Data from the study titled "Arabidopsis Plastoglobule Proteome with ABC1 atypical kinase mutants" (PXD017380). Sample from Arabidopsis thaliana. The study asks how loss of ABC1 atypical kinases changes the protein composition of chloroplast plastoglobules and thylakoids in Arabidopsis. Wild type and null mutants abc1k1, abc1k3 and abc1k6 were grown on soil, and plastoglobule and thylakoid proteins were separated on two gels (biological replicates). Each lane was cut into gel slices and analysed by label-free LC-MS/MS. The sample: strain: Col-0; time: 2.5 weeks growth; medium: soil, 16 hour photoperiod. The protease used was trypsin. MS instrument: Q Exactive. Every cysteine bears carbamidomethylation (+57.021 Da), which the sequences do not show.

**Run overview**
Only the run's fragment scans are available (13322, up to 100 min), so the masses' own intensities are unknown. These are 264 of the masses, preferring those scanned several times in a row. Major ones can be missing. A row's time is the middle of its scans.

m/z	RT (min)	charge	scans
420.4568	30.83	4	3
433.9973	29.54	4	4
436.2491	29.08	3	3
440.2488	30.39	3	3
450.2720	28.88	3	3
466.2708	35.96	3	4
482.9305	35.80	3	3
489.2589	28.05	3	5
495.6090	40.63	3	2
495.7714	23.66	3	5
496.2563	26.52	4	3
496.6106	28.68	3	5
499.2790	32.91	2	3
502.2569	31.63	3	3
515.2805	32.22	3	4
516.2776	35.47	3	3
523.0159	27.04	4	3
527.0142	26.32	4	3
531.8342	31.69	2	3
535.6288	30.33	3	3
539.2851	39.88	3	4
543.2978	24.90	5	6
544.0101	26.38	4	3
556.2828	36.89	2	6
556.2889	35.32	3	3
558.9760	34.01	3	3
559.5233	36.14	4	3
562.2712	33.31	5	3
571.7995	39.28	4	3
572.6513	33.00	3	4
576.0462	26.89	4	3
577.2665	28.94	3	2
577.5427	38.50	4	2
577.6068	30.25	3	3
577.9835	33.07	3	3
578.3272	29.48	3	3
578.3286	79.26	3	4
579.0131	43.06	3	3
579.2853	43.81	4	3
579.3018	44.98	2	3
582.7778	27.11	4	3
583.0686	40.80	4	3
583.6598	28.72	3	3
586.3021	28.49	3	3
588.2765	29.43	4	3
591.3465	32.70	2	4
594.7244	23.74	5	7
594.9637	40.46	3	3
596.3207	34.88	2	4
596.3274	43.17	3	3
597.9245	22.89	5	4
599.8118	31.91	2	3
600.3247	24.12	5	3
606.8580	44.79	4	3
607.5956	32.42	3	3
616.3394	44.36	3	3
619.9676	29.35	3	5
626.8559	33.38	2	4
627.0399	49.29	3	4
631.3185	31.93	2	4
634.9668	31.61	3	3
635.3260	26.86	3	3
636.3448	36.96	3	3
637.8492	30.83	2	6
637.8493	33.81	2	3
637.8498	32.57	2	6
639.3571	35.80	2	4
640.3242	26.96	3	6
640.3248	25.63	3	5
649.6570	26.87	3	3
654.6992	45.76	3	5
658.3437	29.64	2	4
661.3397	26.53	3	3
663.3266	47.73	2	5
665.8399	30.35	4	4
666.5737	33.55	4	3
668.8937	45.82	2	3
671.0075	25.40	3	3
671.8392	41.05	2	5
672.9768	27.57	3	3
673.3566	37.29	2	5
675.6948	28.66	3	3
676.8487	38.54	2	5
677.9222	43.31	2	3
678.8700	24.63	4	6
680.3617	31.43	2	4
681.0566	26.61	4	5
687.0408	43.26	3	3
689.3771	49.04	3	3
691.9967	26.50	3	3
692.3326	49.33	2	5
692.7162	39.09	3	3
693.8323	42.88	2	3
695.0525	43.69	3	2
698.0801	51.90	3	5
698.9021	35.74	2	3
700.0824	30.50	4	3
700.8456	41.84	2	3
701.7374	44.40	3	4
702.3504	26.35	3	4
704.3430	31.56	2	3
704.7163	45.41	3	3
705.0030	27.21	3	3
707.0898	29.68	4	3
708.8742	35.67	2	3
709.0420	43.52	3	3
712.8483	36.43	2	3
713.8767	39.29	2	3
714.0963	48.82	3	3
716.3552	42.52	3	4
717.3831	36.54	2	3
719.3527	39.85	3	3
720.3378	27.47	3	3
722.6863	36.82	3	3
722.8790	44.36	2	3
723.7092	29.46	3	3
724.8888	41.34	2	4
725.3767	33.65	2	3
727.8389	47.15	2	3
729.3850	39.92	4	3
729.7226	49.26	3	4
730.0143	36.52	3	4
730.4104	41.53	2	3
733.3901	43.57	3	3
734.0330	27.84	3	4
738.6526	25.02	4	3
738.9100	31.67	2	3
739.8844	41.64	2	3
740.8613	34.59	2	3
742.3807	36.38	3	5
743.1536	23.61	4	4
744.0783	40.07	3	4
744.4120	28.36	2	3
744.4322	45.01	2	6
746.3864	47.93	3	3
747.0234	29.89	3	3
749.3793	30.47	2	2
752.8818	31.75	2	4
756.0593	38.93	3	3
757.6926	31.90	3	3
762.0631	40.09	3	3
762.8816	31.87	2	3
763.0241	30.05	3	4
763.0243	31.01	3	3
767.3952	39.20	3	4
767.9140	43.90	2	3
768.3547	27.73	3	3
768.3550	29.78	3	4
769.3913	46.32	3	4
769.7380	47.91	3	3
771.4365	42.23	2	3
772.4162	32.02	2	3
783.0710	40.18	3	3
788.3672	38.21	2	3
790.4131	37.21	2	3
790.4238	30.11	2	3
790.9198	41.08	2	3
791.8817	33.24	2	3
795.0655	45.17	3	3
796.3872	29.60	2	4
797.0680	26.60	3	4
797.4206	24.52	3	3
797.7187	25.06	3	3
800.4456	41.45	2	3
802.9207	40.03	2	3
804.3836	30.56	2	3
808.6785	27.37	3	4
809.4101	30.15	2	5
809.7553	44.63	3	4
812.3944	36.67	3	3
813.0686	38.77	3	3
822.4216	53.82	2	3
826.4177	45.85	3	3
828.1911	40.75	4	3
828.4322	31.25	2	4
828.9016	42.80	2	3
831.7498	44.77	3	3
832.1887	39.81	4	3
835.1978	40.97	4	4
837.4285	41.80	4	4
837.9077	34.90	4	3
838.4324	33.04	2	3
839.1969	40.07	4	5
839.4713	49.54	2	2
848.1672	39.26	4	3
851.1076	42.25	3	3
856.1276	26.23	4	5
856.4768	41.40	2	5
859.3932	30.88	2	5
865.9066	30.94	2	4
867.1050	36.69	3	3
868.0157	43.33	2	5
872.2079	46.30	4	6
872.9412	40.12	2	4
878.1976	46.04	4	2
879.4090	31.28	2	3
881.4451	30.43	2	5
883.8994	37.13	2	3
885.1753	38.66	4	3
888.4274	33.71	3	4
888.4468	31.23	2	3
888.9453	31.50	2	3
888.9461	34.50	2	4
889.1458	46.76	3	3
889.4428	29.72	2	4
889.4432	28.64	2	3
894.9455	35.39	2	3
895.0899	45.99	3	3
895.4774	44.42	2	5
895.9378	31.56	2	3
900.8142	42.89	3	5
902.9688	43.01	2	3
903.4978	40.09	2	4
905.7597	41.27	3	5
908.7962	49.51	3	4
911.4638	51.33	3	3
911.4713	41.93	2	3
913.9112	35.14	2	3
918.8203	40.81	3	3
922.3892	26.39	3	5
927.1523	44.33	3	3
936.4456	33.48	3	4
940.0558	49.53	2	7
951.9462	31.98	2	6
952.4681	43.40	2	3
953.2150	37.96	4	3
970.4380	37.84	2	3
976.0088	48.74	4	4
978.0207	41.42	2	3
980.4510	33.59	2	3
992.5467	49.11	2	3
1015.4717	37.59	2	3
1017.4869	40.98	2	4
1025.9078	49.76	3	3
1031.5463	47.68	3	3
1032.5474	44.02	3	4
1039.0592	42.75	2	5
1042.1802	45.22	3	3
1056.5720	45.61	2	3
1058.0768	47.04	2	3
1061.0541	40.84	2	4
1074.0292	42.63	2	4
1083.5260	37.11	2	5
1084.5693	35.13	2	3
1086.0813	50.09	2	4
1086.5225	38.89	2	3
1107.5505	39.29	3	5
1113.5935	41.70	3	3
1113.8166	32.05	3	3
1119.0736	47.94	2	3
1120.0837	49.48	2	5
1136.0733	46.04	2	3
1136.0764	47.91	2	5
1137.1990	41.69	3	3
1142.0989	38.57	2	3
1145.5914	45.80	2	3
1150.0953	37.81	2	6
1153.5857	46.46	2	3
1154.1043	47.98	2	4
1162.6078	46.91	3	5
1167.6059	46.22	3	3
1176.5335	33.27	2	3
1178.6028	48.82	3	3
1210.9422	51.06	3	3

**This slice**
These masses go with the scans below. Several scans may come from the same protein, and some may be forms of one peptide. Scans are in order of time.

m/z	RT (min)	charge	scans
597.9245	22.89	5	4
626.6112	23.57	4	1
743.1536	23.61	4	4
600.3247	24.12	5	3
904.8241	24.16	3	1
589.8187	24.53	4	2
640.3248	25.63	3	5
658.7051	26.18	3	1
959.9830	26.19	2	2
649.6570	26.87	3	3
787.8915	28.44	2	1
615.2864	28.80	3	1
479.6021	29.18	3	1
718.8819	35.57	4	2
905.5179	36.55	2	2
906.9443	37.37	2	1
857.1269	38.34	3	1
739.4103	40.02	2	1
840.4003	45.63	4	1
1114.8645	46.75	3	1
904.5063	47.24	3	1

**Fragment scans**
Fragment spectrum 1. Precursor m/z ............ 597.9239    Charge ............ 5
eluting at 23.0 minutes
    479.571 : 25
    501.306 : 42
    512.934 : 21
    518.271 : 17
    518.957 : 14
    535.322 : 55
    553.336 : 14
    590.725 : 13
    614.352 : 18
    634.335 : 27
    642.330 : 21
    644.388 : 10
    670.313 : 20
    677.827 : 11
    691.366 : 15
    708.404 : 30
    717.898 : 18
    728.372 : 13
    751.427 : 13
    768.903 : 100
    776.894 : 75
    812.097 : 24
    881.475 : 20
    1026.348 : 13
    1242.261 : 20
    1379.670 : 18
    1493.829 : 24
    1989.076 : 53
Leading candidate: EVKPVPTKPVTQEPTAPKEDEAP[+15.9949]PKEK [0.35]
Interpreted peaks: 501.306 (y4), 518.271 (y14^3+), 535.322 (b5-H2O), 553.336 (b5), 614.352 (y5), 642.330 (y11^2+), 708.404 (b13-H2O^2+), 728.372 (y13^2+), 751.427 (b7), 776.894 (y14^2+)

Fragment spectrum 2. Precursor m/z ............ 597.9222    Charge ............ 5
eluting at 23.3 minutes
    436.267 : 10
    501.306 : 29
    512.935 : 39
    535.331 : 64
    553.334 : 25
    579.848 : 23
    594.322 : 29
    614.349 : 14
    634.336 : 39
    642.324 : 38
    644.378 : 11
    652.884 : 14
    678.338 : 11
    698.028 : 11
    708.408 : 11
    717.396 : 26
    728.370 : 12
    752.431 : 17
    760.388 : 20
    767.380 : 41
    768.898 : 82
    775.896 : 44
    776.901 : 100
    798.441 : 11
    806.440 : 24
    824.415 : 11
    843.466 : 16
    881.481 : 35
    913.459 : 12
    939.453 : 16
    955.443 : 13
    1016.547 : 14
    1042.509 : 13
Leading candidate: EVKPVPTKPVTQEPTAP[+15.9949]KEDEAPPKEK [0.25]; EVKPVPTKPVTQEP[+15.9949]TAPKEDEAPPKEK [0.05]
Interpreted peaks, assuming the first: 501.306 (y4), 535.331 (b5-H2O), 553.334 (b5), 579.848 (b11-H2O^2+), 594.322 (p-H2O^5+), 642.324 (y11^2+), 644.378 (b12-NH3^2+), 652.884 (b12^2+), 708.408 (b13-H2O^2+), 717.396 (b13^2+), 728.370 (y13^2+), 776.901 (y14^2+), 798.441 (y7), 843.466 (b16-NH3^2+), 913.459 (y8), 1042.509 (y9)

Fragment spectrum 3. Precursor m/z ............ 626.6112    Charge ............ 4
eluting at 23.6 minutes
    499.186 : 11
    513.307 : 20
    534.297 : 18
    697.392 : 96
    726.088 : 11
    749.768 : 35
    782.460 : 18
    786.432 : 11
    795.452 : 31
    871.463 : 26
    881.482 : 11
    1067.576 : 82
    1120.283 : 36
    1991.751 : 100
Leading candidate: ASVATKEVKPVPTKPVTQEPTAPK [0.90]
Interpreted peaks: 513.307 (y5), 534.297 (y10^2+), 697.392 (y13^2+), 782.460 (y22^3+), 786.432 (b8), 795.452 (y15^2+), 871.463 (y8), 1067.576 (y10)

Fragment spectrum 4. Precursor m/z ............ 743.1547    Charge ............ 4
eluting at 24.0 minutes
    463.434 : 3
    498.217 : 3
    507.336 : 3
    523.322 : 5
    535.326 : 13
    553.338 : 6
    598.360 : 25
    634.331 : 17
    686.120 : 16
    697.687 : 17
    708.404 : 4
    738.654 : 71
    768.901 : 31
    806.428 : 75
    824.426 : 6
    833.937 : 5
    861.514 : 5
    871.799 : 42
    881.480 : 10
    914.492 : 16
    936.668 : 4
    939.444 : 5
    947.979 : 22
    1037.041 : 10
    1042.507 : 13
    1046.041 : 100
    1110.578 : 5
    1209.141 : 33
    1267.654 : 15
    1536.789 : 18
Leading candidate: EVKPVPTKPVTQEPTAPKEDEAPPKEK [0.90]
Interpreted peaks: 523.322 (internal-PVPTK), 535.326 (b5-H2O), 553.338 (b5), 598.360 (y5), 634.331 (y11^2+), 686.120 (y25^4+), 697.687 (y19^3+), 708.404 (b13-H2O^2+), 738.654 (p-H2O^4+), 768.901 (y14^2+), 806.428 (y22^3+), 824.426 (y15-H2O^2+), 861.514 (b8-H2O), 871.799 (y24^3+), 914.492 (y25^3+), 939.444 (y17-NH3^2+), 947.979 (y17^2+), 1037.041 (y19-H2O^2+), 1042.507 (y9), 1046.041 (y19^2+), 1209.141 (y22^2+), 1267.654 (y11), 1536.789 (y14)

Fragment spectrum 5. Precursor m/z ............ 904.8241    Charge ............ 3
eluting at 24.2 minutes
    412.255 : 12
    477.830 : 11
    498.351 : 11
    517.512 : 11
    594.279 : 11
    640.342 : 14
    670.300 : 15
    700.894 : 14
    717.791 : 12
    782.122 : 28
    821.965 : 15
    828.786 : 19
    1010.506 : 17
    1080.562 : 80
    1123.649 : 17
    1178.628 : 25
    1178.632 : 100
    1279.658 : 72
Relative to scan 4, this peptide measures about 257.14 Da lighter. Shifted by that mass, divided by the ion's charge: scan 4's y11 to 1010.506 (y9 here), y14 to 1279.658 (y12 here), y14^2+ to 640.342 (y12^2+ here), y22^2+ to 1080.562 (y20^2+ here), y25^3+ to 828.786 (y23^3+ here).
Leading candidate: EVKPVPTKPVTQEPTAPKEDEAPPK [0.60]
Interpreted peaks: 412.255 (y4), 640.342 (y12^2+), 670.300 (internal-PKEDEA), 828.786 (y23^3+), 1010.506 (y9), 1080.562 (y20^2+), 1178.628 (y22^2+), 1279.658 (y12)

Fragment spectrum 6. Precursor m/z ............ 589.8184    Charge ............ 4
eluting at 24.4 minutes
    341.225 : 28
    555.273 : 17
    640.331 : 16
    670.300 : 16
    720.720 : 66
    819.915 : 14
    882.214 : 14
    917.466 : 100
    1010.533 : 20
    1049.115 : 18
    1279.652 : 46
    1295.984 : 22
Leading candidate: PVPTKPVTQEPTAPKEDEAPPK [0.60]
Interpreted peaks: 341.225 (y3), 640.331 (y12^2+), 720.720 (y20^3+), 917.466 (y17^2+), 1010.533 (y9), 1279.652 (y12)

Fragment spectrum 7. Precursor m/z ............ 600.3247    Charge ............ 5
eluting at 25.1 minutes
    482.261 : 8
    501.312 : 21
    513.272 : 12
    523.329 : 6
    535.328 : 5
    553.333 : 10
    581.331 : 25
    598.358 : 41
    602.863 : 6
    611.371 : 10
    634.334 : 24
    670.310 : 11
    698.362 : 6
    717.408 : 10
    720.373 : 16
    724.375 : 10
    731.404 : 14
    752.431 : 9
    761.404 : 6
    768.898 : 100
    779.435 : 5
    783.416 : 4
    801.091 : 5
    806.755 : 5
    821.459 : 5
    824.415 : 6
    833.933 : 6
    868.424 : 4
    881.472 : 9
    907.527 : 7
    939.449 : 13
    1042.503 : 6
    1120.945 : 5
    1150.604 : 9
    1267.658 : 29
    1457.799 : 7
Leading candidate: [+27.9949]-EVKPVPTKPVTQEPTAPKEDEAPPKEK [0.30]
Interpreted peaks: 482.261 (b4), 501.312 (y4), 523.329 (internal-PVPTK), 553.333 (a5), 581.331 (b5), 598.358 (y5), 634.334 (y11^2+), 670.310 (internal-PKEDEA), 720.373 (y13^2+), 731.404 (b13^2+), 768.898 (y14^2+), 779.435 (b7), 821.459 (b15-H2O^2+), 824.415 (y15-H2O^2+), 907.527 (b8), 939.449 (y17-NH3^2+), 1042.503 (y9), 1267.658 (y11)

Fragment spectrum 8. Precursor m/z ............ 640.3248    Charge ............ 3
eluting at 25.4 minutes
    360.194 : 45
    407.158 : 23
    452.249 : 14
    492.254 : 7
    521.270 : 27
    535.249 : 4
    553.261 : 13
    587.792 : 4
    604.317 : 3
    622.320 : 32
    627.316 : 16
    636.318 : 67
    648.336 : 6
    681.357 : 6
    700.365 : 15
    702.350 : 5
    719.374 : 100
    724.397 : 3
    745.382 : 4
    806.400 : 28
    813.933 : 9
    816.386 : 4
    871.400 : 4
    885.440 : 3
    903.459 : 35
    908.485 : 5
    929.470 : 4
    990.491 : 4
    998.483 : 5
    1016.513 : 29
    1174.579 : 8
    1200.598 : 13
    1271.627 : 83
Leading candidate: YENLKPPSSPSPTASSTR [0.99]
Interpreted peaks: 360.194 (y7^2+), 407.158 (b3), 521.270 (y5), 553.261 (internal-PPSSPS), 587.792 (y12^2+), 604.317 (y6-H2O), 622.320 (y6), 627.316 (y13-H2O^2+), 636.318 (y13^2+), 648.336 (b5), 700.365 (y14^2+), 702.350 (y7-NH3), 719.374 (y7), 745.382 (b6), 806.400 (y8), 813.933 (y16^2+), 885.440 (y9-H2O), 903.459 (y9), 929.470 (b8), 990.491 (y10), 1016.513 (b9), 1174.579 (y12), 1200.598 (b11), 1271.627 (y13)

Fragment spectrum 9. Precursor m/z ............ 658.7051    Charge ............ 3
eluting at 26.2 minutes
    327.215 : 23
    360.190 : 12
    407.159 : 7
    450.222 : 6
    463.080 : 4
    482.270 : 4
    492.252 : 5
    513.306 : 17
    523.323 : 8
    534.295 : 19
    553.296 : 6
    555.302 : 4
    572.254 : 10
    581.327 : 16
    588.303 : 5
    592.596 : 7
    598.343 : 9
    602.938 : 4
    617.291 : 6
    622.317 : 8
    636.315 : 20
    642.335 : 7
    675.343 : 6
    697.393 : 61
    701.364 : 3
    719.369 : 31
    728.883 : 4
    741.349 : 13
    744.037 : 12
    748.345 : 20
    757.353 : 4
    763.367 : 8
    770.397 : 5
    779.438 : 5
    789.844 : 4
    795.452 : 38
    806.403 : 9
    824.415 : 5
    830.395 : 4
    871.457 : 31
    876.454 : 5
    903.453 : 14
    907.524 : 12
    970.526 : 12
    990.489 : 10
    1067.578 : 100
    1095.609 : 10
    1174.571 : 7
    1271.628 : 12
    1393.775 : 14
Relative to scan 3, this peptide measures about 529.32 Da lighter. Recurring here: scan 3's y5, y8, y10, y10^2+, y13^2+ and y15^2+.
Leading candidate: [+27.9949]-EVKPVPTKPVTQEPTAPK [0.75]
Interpreted peaks: 482.270 (b4), 513.306 (y5), 523.323 (internal-PVPTK), 534.295 (y10^2+), 581.327 (b5), 598.343 (y11^2+), 642.335 (y6), 697.393 (y13^2+), 770.397 (y7), 779.438 (b7), 795.452 (y15^2+), 871.457 (y8), 907.524 (b8), 970.526 (y9), 1067.578 (y10), 1393.775 (y13)

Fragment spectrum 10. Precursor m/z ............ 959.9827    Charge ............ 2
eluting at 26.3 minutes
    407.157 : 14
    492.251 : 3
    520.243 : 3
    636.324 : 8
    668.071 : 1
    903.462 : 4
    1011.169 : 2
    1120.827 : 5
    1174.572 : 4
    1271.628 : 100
Same neutral mass as scan 8, at another charge. Recurring here: scan 8's b3, y9, y12, y13 and y13^2+.
Leading candidate: YENLKPPSSPSPTASSTR [0.90]
Interpreted peaks: 407.157 (b3), 492.251 (a4), 520.243 (b4), 636.324 (y13^2+), 903.462 (y9), 1174.572 (y12), 1271.628 (y13)

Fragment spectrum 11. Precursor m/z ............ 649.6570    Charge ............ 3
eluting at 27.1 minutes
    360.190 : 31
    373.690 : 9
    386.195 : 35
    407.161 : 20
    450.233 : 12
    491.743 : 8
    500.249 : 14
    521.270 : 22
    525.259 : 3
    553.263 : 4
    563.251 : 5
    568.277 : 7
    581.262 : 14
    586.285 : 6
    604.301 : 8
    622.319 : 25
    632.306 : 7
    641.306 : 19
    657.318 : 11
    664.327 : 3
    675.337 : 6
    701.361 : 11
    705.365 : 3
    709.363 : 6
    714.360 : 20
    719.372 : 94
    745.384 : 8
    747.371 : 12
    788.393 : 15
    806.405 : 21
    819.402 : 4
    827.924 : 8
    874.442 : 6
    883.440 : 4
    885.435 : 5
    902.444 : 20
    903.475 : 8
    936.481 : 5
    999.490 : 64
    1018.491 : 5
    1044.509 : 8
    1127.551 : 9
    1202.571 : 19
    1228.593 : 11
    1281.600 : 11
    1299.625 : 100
Compared with scan 8, the neutral mass is about 28.00 Da heavier. Shared peaks include scan 8's b3, y5, y6, y7, y7^2+ and y8. Moved by the same mass: scan 8's b9 to 1044.509, b11 to 1228.593, y10 to 1018.491, y12 to 1202.571, y13 to 1299.625.
Leading candidate: YENLKPPSS[+27.9949]PSPTASSTR [0.80]; YENLKPPS[+27.9949]SPSPTASSTR [0.10]
Interpreted peaks, assuming the first: 360.190 (y7^2+), 407.161 (b3), 450.233 (y4), 521.270 (y5), 553.263 (y11^2+), 581.262 (internal-PPSS[+27.9949]PS), 622.319 (y6), 641.306 (y13-H2O^2+), 701.361 (y7-H2O), 705.365 (y14-H2O^2+), 714.360 (y14^2+), 719.372 (y7), 788.393 (y8-H2O), 806.405 (y8), 827.924 (y16^2+), 883.440 (y17-H2O^2+), 1018.491 (y10), 1044.509 (b9), 1202.571 (y12), 1228.593 (b11), 1299.625 (y13)

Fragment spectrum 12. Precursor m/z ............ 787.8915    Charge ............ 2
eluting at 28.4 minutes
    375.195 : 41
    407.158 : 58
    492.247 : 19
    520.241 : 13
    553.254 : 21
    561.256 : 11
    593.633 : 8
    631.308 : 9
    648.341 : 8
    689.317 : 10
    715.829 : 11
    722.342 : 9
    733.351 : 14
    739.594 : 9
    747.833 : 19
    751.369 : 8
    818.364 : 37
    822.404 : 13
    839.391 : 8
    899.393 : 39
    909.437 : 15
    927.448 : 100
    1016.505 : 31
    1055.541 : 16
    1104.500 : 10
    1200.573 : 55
Relative to scan 10, the neutral mass is about 344.18 Da lighter. The peaks in common include scan 10's b3 and b4. Moved by the same mass: that scan's y13 to 927.448 (y10 here).
Leading candidate: YENLKPPSSPSPTAS [0.90]
Interpreted peaks: 407.158 (b3), 492.247 (a4), 520.241 (b4), 631.308 (b5-NH3), 648.341 (b5), 733.351 (y8), 909.437 (y10-H2O), 927.448 (y10), 1016.505 (b9), 1055.541 (y11), 1200.573 (b11)

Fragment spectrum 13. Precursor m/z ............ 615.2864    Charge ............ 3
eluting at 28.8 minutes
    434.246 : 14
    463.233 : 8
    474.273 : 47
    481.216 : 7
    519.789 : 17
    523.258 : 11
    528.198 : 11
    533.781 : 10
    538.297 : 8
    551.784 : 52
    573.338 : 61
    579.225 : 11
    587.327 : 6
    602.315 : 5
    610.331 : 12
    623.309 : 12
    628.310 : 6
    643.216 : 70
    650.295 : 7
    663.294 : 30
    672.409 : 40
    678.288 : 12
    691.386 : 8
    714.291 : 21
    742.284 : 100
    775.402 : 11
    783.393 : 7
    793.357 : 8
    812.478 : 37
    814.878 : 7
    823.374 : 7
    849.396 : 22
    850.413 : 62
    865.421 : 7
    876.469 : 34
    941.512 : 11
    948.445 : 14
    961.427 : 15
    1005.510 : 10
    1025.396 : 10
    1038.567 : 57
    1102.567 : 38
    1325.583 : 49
Leading candidate: HENM[+15.9949]DVPEGM[+15.9949]VVGLER [0.99]
Interpreted peaks: 474.273 (y4), 519.789 (y10-CH4SO^2+), 551.784 (y10^2+), 573.338 (y5), 643.216 (b5), 672.409 (y6), 678.288 (b6-CH4SO), 714.291 (b13^2+), 742.284 (b6), 876.469 (y8), 941.512 (y9-CH4SO), 1005.510 (y9), 1025.396 (b9), 1038.567 (y10-CH4SO), 1102.567 (y10)

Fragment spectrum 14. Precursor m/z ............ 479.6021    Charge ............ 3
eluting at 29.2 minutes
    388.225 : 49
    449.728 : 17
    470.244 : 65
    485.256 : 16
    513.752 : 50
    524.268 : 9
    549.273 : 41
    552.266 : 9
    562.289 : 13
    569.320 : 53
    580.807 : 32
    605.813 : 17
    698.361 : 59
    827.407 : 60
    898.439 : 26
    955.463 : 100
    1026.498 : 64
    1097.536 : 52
Leading candidate: ILIAAGAEEVGTHR [0.99]
Interpreted peaks: 449.728 (y8^2+), 470.244 (y4), 513.752 (y10^2+), 549.273 (y11^2+), 569.320 (y5), 605.813 (y12^2+), 698.361 (y6), 827.407 (y7), 898.439 (y8), 955.463 (y9), 1026.498 (y10), 1097.536 (y11)

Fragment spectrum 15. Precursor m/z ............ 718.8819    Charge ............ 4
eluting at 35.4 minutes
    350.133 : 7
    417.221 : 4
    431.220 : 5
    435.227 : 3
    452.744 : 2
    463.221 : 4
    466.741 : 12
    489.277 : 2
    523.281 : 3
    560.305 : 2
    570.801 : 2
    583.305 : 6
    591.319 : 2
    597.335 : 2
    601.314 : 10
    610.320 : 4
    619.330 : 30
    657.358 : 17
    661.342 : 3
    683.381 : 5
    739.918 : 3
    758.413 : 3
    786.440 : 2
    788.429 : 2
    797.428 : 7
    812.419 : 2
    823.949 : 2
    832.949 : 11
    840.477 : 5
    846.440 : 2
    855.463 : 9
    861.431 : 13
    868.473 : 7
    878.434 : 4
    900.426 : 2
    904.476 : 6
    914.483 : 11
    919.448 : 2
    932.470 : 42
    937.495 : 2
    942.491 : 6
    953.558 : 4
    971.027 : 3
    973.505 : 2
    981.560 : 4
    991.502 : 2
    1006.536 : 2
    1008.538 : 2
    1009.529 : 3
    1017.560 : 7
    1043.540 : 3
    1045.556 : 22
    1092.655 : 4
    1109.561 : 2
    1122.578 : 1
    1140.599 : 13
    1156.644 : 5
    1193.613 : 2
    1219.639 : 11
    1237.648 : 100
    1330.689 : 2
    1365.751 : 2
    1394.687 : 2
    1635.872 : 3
Leading candidate: M[+15.9949]RPLSPYAIYADLKPPTSPTPASTGPK [0.99]
Interpreted peaks: 431.220 (b7^2+), 463.221 (internal-IYAD), 466.741 (b8^2+), 523.281 (b9^2+), 560.305 (y6), 570.801 (y12^2+), 583.305 (b5-H2O), 601.314 (b5), 610.320 (y13-H2O^2+), 619.330 (y13^2+), 657.358 (y7), 683.381 (y14^2+), 739.918 (y15^2+), 758.413 (y8), 788.429 (y16-H2O^2+), 797.428 (y16^2+), 823.949 (y17-H2O^2+), 832.949 (y17^2+), 855.463 (y9), 861.431 (b7), 868.473 (b8-CH4SO), 904.476 (a8), 914.483 (y18^2+), 932.470 (b8), 942.491 (y10), 971.027 (y19^2+), 981.560 (b9-CH4SO), 1006.536 (y20^2+), 1009.529 (b18^2+), 1017.560 (a9), 1043.540 (y11), 1045.556 (b9), 1122.578 (y12-H2O), 1140.599 (y12), 1219.639 (y13-H2O), 1237.648 (y13), 1330.689 (b12-CH4SO), 1365.751 (y14), 1394.687 (b12), 1635.872 (b14)

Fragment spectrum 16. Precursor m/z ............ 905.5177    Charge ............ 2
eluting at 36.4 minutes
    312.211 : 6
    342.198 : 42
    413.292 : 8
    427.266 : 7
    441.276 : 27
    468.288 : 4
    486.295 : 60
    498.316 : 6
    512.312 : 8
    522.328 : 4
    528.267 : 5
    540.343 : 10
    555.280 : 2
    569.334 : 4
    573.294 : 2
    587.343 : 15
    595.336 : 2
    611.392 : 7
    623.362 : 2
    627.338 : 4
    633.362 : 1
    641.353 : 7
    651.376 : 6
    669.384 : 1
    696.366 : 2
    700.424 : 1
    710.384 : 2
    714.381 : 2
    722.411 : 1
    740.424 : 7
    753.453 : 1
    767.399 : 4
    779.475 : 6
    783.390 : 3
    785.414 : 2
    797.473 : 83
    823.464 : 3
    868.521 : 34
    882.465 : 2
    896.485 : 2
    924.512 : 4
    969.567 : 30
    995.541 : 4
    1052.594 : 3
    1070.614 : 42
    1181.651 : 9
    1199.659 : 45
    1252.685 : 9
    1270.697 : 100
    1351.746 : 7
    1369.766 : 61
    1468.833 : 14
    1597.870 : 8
Leading candidate: IVEVVAETTAPLTPIEK [0.99]
Interpreted peaks: 441.276 (b4), 468.288 (y4-H2O), 486.295 (y4), 522.328 (b5-H2O), 540.343 (b5), 569.334 (y5-H2O), 587.343 (y5), 627.338 (y12-NH3^2+), 651.376 (internal-PLTPIE), 700.424 (y6), 722.411 (b7-H2O), 740.424 (b7), 779.475 (y7-H2O), 797.473 (y7), 823.464 (b8-H2O), 868.521 (y8), 924.512 (b9-H2O), 969.567 (y9), 995.541 (b10-H2O), 1070.614 (y10), 1181.651 (y11-H2O), 1199.659 (y11), 1252.685 (y12-H2O), 1270.697 (y12), 1351.746 (y13-H2O), 1369.766 (y13), 1468.833 (y14), 1597.870 (y15)

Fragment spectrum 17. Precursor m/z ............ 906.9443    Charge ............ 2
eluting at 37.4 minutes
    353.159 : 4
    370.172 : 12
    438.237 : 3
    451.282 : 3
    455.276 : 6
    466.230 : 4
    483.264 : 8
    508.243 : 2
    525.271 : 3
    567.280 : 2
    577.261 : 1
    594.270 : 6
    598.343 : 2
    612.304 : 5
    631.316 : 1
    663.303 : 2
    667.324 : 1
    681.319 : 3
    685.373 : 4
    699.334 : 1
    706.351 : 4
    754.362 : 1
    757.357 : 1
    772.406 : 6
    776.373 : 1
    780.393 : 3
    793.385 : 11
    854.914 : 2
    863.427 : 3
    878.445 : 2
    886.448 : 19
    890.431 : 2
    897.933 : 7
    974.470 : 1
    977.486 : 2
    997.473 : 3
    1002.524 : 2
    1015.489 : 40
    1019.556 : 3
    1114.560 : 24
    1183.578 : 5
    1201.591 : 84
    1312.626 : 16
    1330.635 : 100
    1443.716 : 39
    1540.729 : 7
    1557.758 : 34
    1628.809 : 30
Leading candidate: SPANLESVENSSFYLR [0.99]
Interpreted peaks: 370.172 (b4), 466.230 (b5-NH3), 483.264 (b5), 508.243 (y8^2+), 525.271 (internal-PANLE), 598.343 (y4), 612.304 (b6), 681.319 (b7-H2O), 685.373 (y5), 699.334 (b7), 772.406 (y6), 780.393 (b8-H2O), 854.914 (y15-NH3^2+), 863.427 (y15^2+), 886.448 (y7), 897.933 (p-H2O^2+), 997.473 (y8-H2O), 1015.489 (y8), 1114.560 (y9), 1183.578 (y10-H2O), 1201.591 (y10), 1312.626 (y11-H2O), 1330.635 (y11), 1443.716 (y12), 1540.729 (y13-NH3), 1557.758 (y13), 1628.809 (y14)

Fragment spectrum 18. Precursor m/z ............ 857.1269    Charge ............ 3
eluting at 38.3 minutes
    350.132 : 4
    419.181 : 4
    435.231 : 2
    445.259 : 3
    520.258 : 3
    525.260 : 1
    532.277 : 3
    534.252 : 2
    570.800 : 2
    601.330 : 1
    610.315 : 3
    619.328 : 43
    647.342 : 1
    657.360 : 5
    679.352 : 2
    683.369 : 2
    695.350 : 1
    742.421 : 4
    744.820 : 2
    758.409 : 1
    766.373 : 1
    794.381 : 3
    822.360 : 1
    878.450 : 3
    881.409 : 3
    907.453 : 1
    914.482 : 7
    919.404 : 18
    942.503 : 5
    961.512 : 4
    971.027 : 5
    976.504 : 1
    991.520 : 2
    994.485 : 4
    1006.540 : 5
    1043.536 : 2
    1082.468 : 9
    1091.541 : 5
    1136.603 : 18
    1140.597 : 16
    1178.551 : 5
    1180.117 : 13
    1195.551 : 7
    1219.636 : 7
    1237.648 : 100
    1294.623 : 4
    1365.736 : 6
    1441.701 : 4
Against scan 15, this peptide measures about 303.14 Da lighter. Shared peaks include scan 15's y12^2+, y13, y13^2+, y14, y14^2+, y18^2+, y19^2+ and y20^2+. Shifted by that mass: scan 15's b9 to 742.421 (b7 here), b12 to 1091.541 (b10 here).
Leading candidate: PLSPYAIYADLKPPTSPTPASTGPK [0.99]
Interpreted peaks: 570.800 (y12^2+), 610.315 (y13-H2O^2+), 619.328 (y13^2+), 657.360 (y7), 679.352 (internal-PYAIYA), 683.369 (y14^2+), 742.421 (b7), 758.409 (y8), 914.482 (y18^2+), 942.503 (y10), 971.027 (y19^2+), 976.504 (b9), 1006.540 (y20^2+), 1043.536 (y11), 1091.541 (b10), 1136.603 (y22^2+), 1140.597 (y12), 1180.117 (y23^2+), 1219.636 (y13-H2O), 1237.648 (y13), 1365.736 (y14)

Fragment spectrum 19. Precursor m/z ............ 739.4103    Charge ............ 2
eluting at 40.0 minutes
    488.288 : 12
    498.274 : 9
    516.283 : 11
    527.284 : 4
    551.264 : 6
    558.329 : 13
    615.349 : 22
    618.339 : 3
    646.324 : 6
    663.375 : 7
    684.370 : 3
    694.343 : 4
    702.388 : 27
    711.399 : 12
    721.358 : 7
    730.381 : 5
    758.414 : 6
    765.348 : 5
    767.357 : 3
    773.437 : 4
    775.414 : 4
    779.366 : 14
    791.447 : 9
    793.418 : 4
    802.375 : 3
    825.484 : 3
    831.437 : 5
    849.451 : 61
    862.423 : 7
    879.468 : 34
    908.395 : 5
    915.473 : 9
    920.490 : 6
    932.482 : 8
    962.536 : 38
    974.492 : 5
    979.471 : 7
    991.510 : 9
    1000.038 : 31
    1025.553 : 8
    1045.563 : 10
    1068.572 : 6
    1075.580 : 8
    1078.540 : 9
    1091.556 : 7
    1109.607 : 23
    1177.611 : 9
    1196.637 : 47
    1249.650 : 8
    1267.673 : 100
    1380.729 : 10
Leading candidate: PIASFIFSGPTGVGK [0.99]
Interpreted peaks: 488.288 (a5), 498.274 (b5-H2O), 516.283 (b5), 558.329 (y6), 615.349 (y7), 684.370 (y8-H2O), 702.388 (y8), 831.437 (y9-H2O), 849.451 (y9), 920.490 (b9), 962.536 (y10), 1109.607 (y11), 1196.637 (y12), 1249.650 (y13-H2O), 1267.673 (y13)

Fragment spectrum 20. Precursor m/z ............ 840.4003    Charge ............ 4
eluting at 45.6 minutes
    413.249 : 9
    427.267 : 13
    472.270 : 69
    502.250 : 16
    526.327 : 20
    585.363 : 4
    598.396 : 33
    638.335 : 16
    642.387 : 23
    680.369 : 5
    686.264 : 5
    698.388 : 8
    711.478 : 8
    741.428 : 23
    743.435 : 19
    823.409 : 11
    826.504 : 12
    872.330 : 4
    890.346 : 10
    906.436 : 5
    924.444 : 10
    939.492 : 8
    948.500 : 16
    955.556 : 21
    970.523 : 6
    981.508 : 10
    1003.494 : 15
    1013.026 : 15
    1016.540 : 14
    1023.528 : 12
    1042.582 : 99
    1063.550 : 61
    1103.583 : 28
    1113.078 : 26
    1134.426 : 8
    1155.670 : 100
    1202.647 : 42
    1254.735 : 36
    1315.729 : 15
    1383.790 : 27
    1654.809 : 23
Leading candidate: AESETGEEGPM[+15.9949]VTESDIQHIVSSWTGIPVEK [0.90]
Interpreted peaks: 472.270 (y4), 585.363 (y5), 642.387 (y6), 686.264 (b7-H2O), 743.435 (y7), 872.330 (b9-H2O), 890.346 (b9), 939.492 (y17-H2O^2+), 948.500 (y17^2+), 1013.026 (y18^2+), 1016.540 (y9), 1063.550 (y19^2+), 1103.583 (y10), 1113.078 (y20^2+), 1134.426 (b11), 1202.647 (y11), 1315.729 (y12)

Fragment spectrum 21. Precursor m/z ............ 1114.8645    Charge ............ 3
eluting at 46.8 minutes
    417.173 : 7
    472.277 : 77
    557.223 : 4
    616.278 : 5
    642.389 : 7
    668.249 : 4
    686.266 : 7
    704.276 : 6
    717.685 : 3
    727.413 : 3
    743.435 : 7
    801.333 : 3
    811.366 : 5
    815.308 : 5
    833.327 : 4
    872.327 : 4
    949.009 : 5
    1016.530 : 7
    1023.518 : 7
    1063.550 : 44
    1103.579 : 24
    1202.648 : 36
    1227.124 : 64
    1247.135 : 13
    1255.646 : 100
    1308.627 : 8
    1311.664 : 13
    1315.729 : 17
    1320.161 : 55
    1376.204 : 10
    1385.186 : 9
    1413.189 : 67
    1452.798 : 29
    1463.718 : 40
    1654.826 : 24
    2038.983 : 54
Compared with scan 20, the neutral mass is about 16.00 Da lighter. Recurring here: scan 20's y4, y6, y7, y9, y10, y11, y12 and y19^2+.
Leading candidate: AESETGEEGPMVTESDIQHIVSSWTGIPVEK [0.90]
Interpreted peaks: 472.277 (y4), 557.223 (b6-H2O), 642.389 (y6), 686.266 (b7-H2O), 704.276 (b7), 743.435 (y7), 815.308 (b8-H2O), 833.327 (b8), 872.327 (b9-H2O), 1016.530 (y9), 1063.550 (y19^2+), 1103.579 (y10), 1202.648 (y11), 1227.124 (y22^2+), 1247.135 (y23-NH3^2+), 1255.646 (y23^2+), 1311.664 (y24-NH3^2+), 1315.729 (y12), 1320.161 (y24^2+), 1413.189 (y26^2+), 1452.798 (y13), 1463.718 (y27^2+)

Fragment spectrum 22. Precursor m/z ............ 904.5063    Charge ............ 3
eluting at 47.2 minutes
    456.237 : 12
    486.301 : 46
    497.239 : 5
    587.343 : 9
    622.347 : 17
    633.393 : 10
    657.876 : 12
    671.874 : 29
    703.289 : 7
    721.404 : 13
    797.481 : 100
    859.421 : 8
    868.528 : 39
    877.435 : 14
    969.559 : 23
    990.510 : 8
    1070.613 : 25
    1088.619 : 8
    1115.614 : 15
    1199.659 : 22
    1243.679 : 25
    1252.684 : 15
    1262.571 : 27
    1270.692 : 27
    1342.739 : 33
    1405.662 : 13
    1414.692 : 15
Compared with scan 16, this peptide measures about 901.48 Da heavier. Shared peaks include scan 16's y4, y5, y7, y8, y9, y10, y11 and y12. Shifted by that mass: scan 16's b4 to 1342.739 (b12 here).
Leading candidate: NPQLSFSKIVEVVAETTAPLTPIEK [0.90]
Interpreted peaks: 486.301 (y4), 587.343 (y5), 622.347 (b11^2+), 671.874 (b12^2+), 721.404 (b13^2+), 797.481 (y7), 868.528 (y8), 969.559 (y9), 1070.613 (y10), 1199.659 (y11), 1243.679 (b11), 1252.684 (y12-H2O), 1270.692 (y12), 1342.739 (b12)

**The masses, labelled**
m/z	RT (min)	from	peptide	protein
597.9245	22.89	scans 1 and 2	EVKPVPTKPVTQEPTAPKEDEAP[+15.9949]PKEK (only a guess)	TIC62, if the peptide is right
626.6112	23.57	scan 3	ASVATKEVKPVPTKPVTQEPTAPK	TIC62
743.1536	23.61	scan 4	EVKPVPTKPVTQEPTAPKEDEAPPKEK	TIC62
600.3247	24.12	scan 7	[+27.9949]-EVKPVPTKPVTQEPTAPKEDEAPPKEK (only a guess)	TIC62, if the peptide is right
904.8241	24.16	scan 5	EVKPVPTKPVTQEPTAPKEDEAPPK (uncertain)	TIC62, if the peptide is right
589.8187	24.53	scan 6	PVPTKPVTQEPTAPKEDEAPPK (uncertain)	TIC62, if the peptide is right
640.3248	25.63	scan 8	YENLKPPSSPSPTASSTR	TIC62
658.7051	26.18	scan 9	[+27.9949]-EVKPVPTKPVTQEPTAPK (uncertain)	TIC62, if the peptide is right
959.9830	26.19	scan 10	YENLKPPSSPSPTASSTR	TIC62
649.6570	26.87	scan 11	YENLKPPSS[+27.9949]PSPTASSTR (site uncertain)	TIC62
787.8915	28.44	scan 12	YENLKPPSSPSPTAS	TIC62
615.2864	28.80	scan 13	HENM[+15.9949]DVPEGM[+15.9949]VVGLER	KOC1
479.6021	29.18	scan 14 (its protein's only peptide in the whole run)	ILIAAGAEEVGTHR	FAO3 (rests on one peptide)
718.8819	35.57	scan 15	M[+15.9949]RPLSPYAIYADLKPPTSPTPASTGPK	TIC62
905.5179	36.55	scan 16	IVEVVAETTAPLTPIEK	TIC62
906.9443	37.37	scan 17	SPANLESVENSSFYLR	EX1
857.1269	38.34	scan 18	PLSPYAIYADLKPPTSPTPASTGPK	TIC62
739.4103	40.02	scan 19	PIASFIFSGPTGVGK	CLPC1 (or a close relative)
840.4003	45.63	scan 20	AESETGEEGPM[+15.9949]VTESDIQHIVSSWTGIPVEK	CLPC1
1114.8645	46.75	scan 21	AESETGEEGPMVTESDIQHIVSSWTGIPVEK	CLPC1
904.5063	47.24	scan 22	NPQLSFSKIVEVVAETTAPLTPIEK	TIC62

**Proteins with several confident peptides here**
- Scans 3, 4, 8, 10, 11, 12, 15, 16, 18 and 22: 8 peptides of Protein TIC 62, chloroplastic (TIC62, Q8H0U5). These scans cover residues 297-321, 338-370, 451-468 and 530-556 of its 641 residues. Scans 1, 2, 5, 6, 7 and 9 may belong here too.
- Scans 19, 20 and 21: 2 peptides of Chaperone protein ClpC1, chloroplastic (CLPC1, Q9FI56). These scans cover residues 560-590 and 637-651 of its 929 residues. 1 of the peptides could also come from a close relative.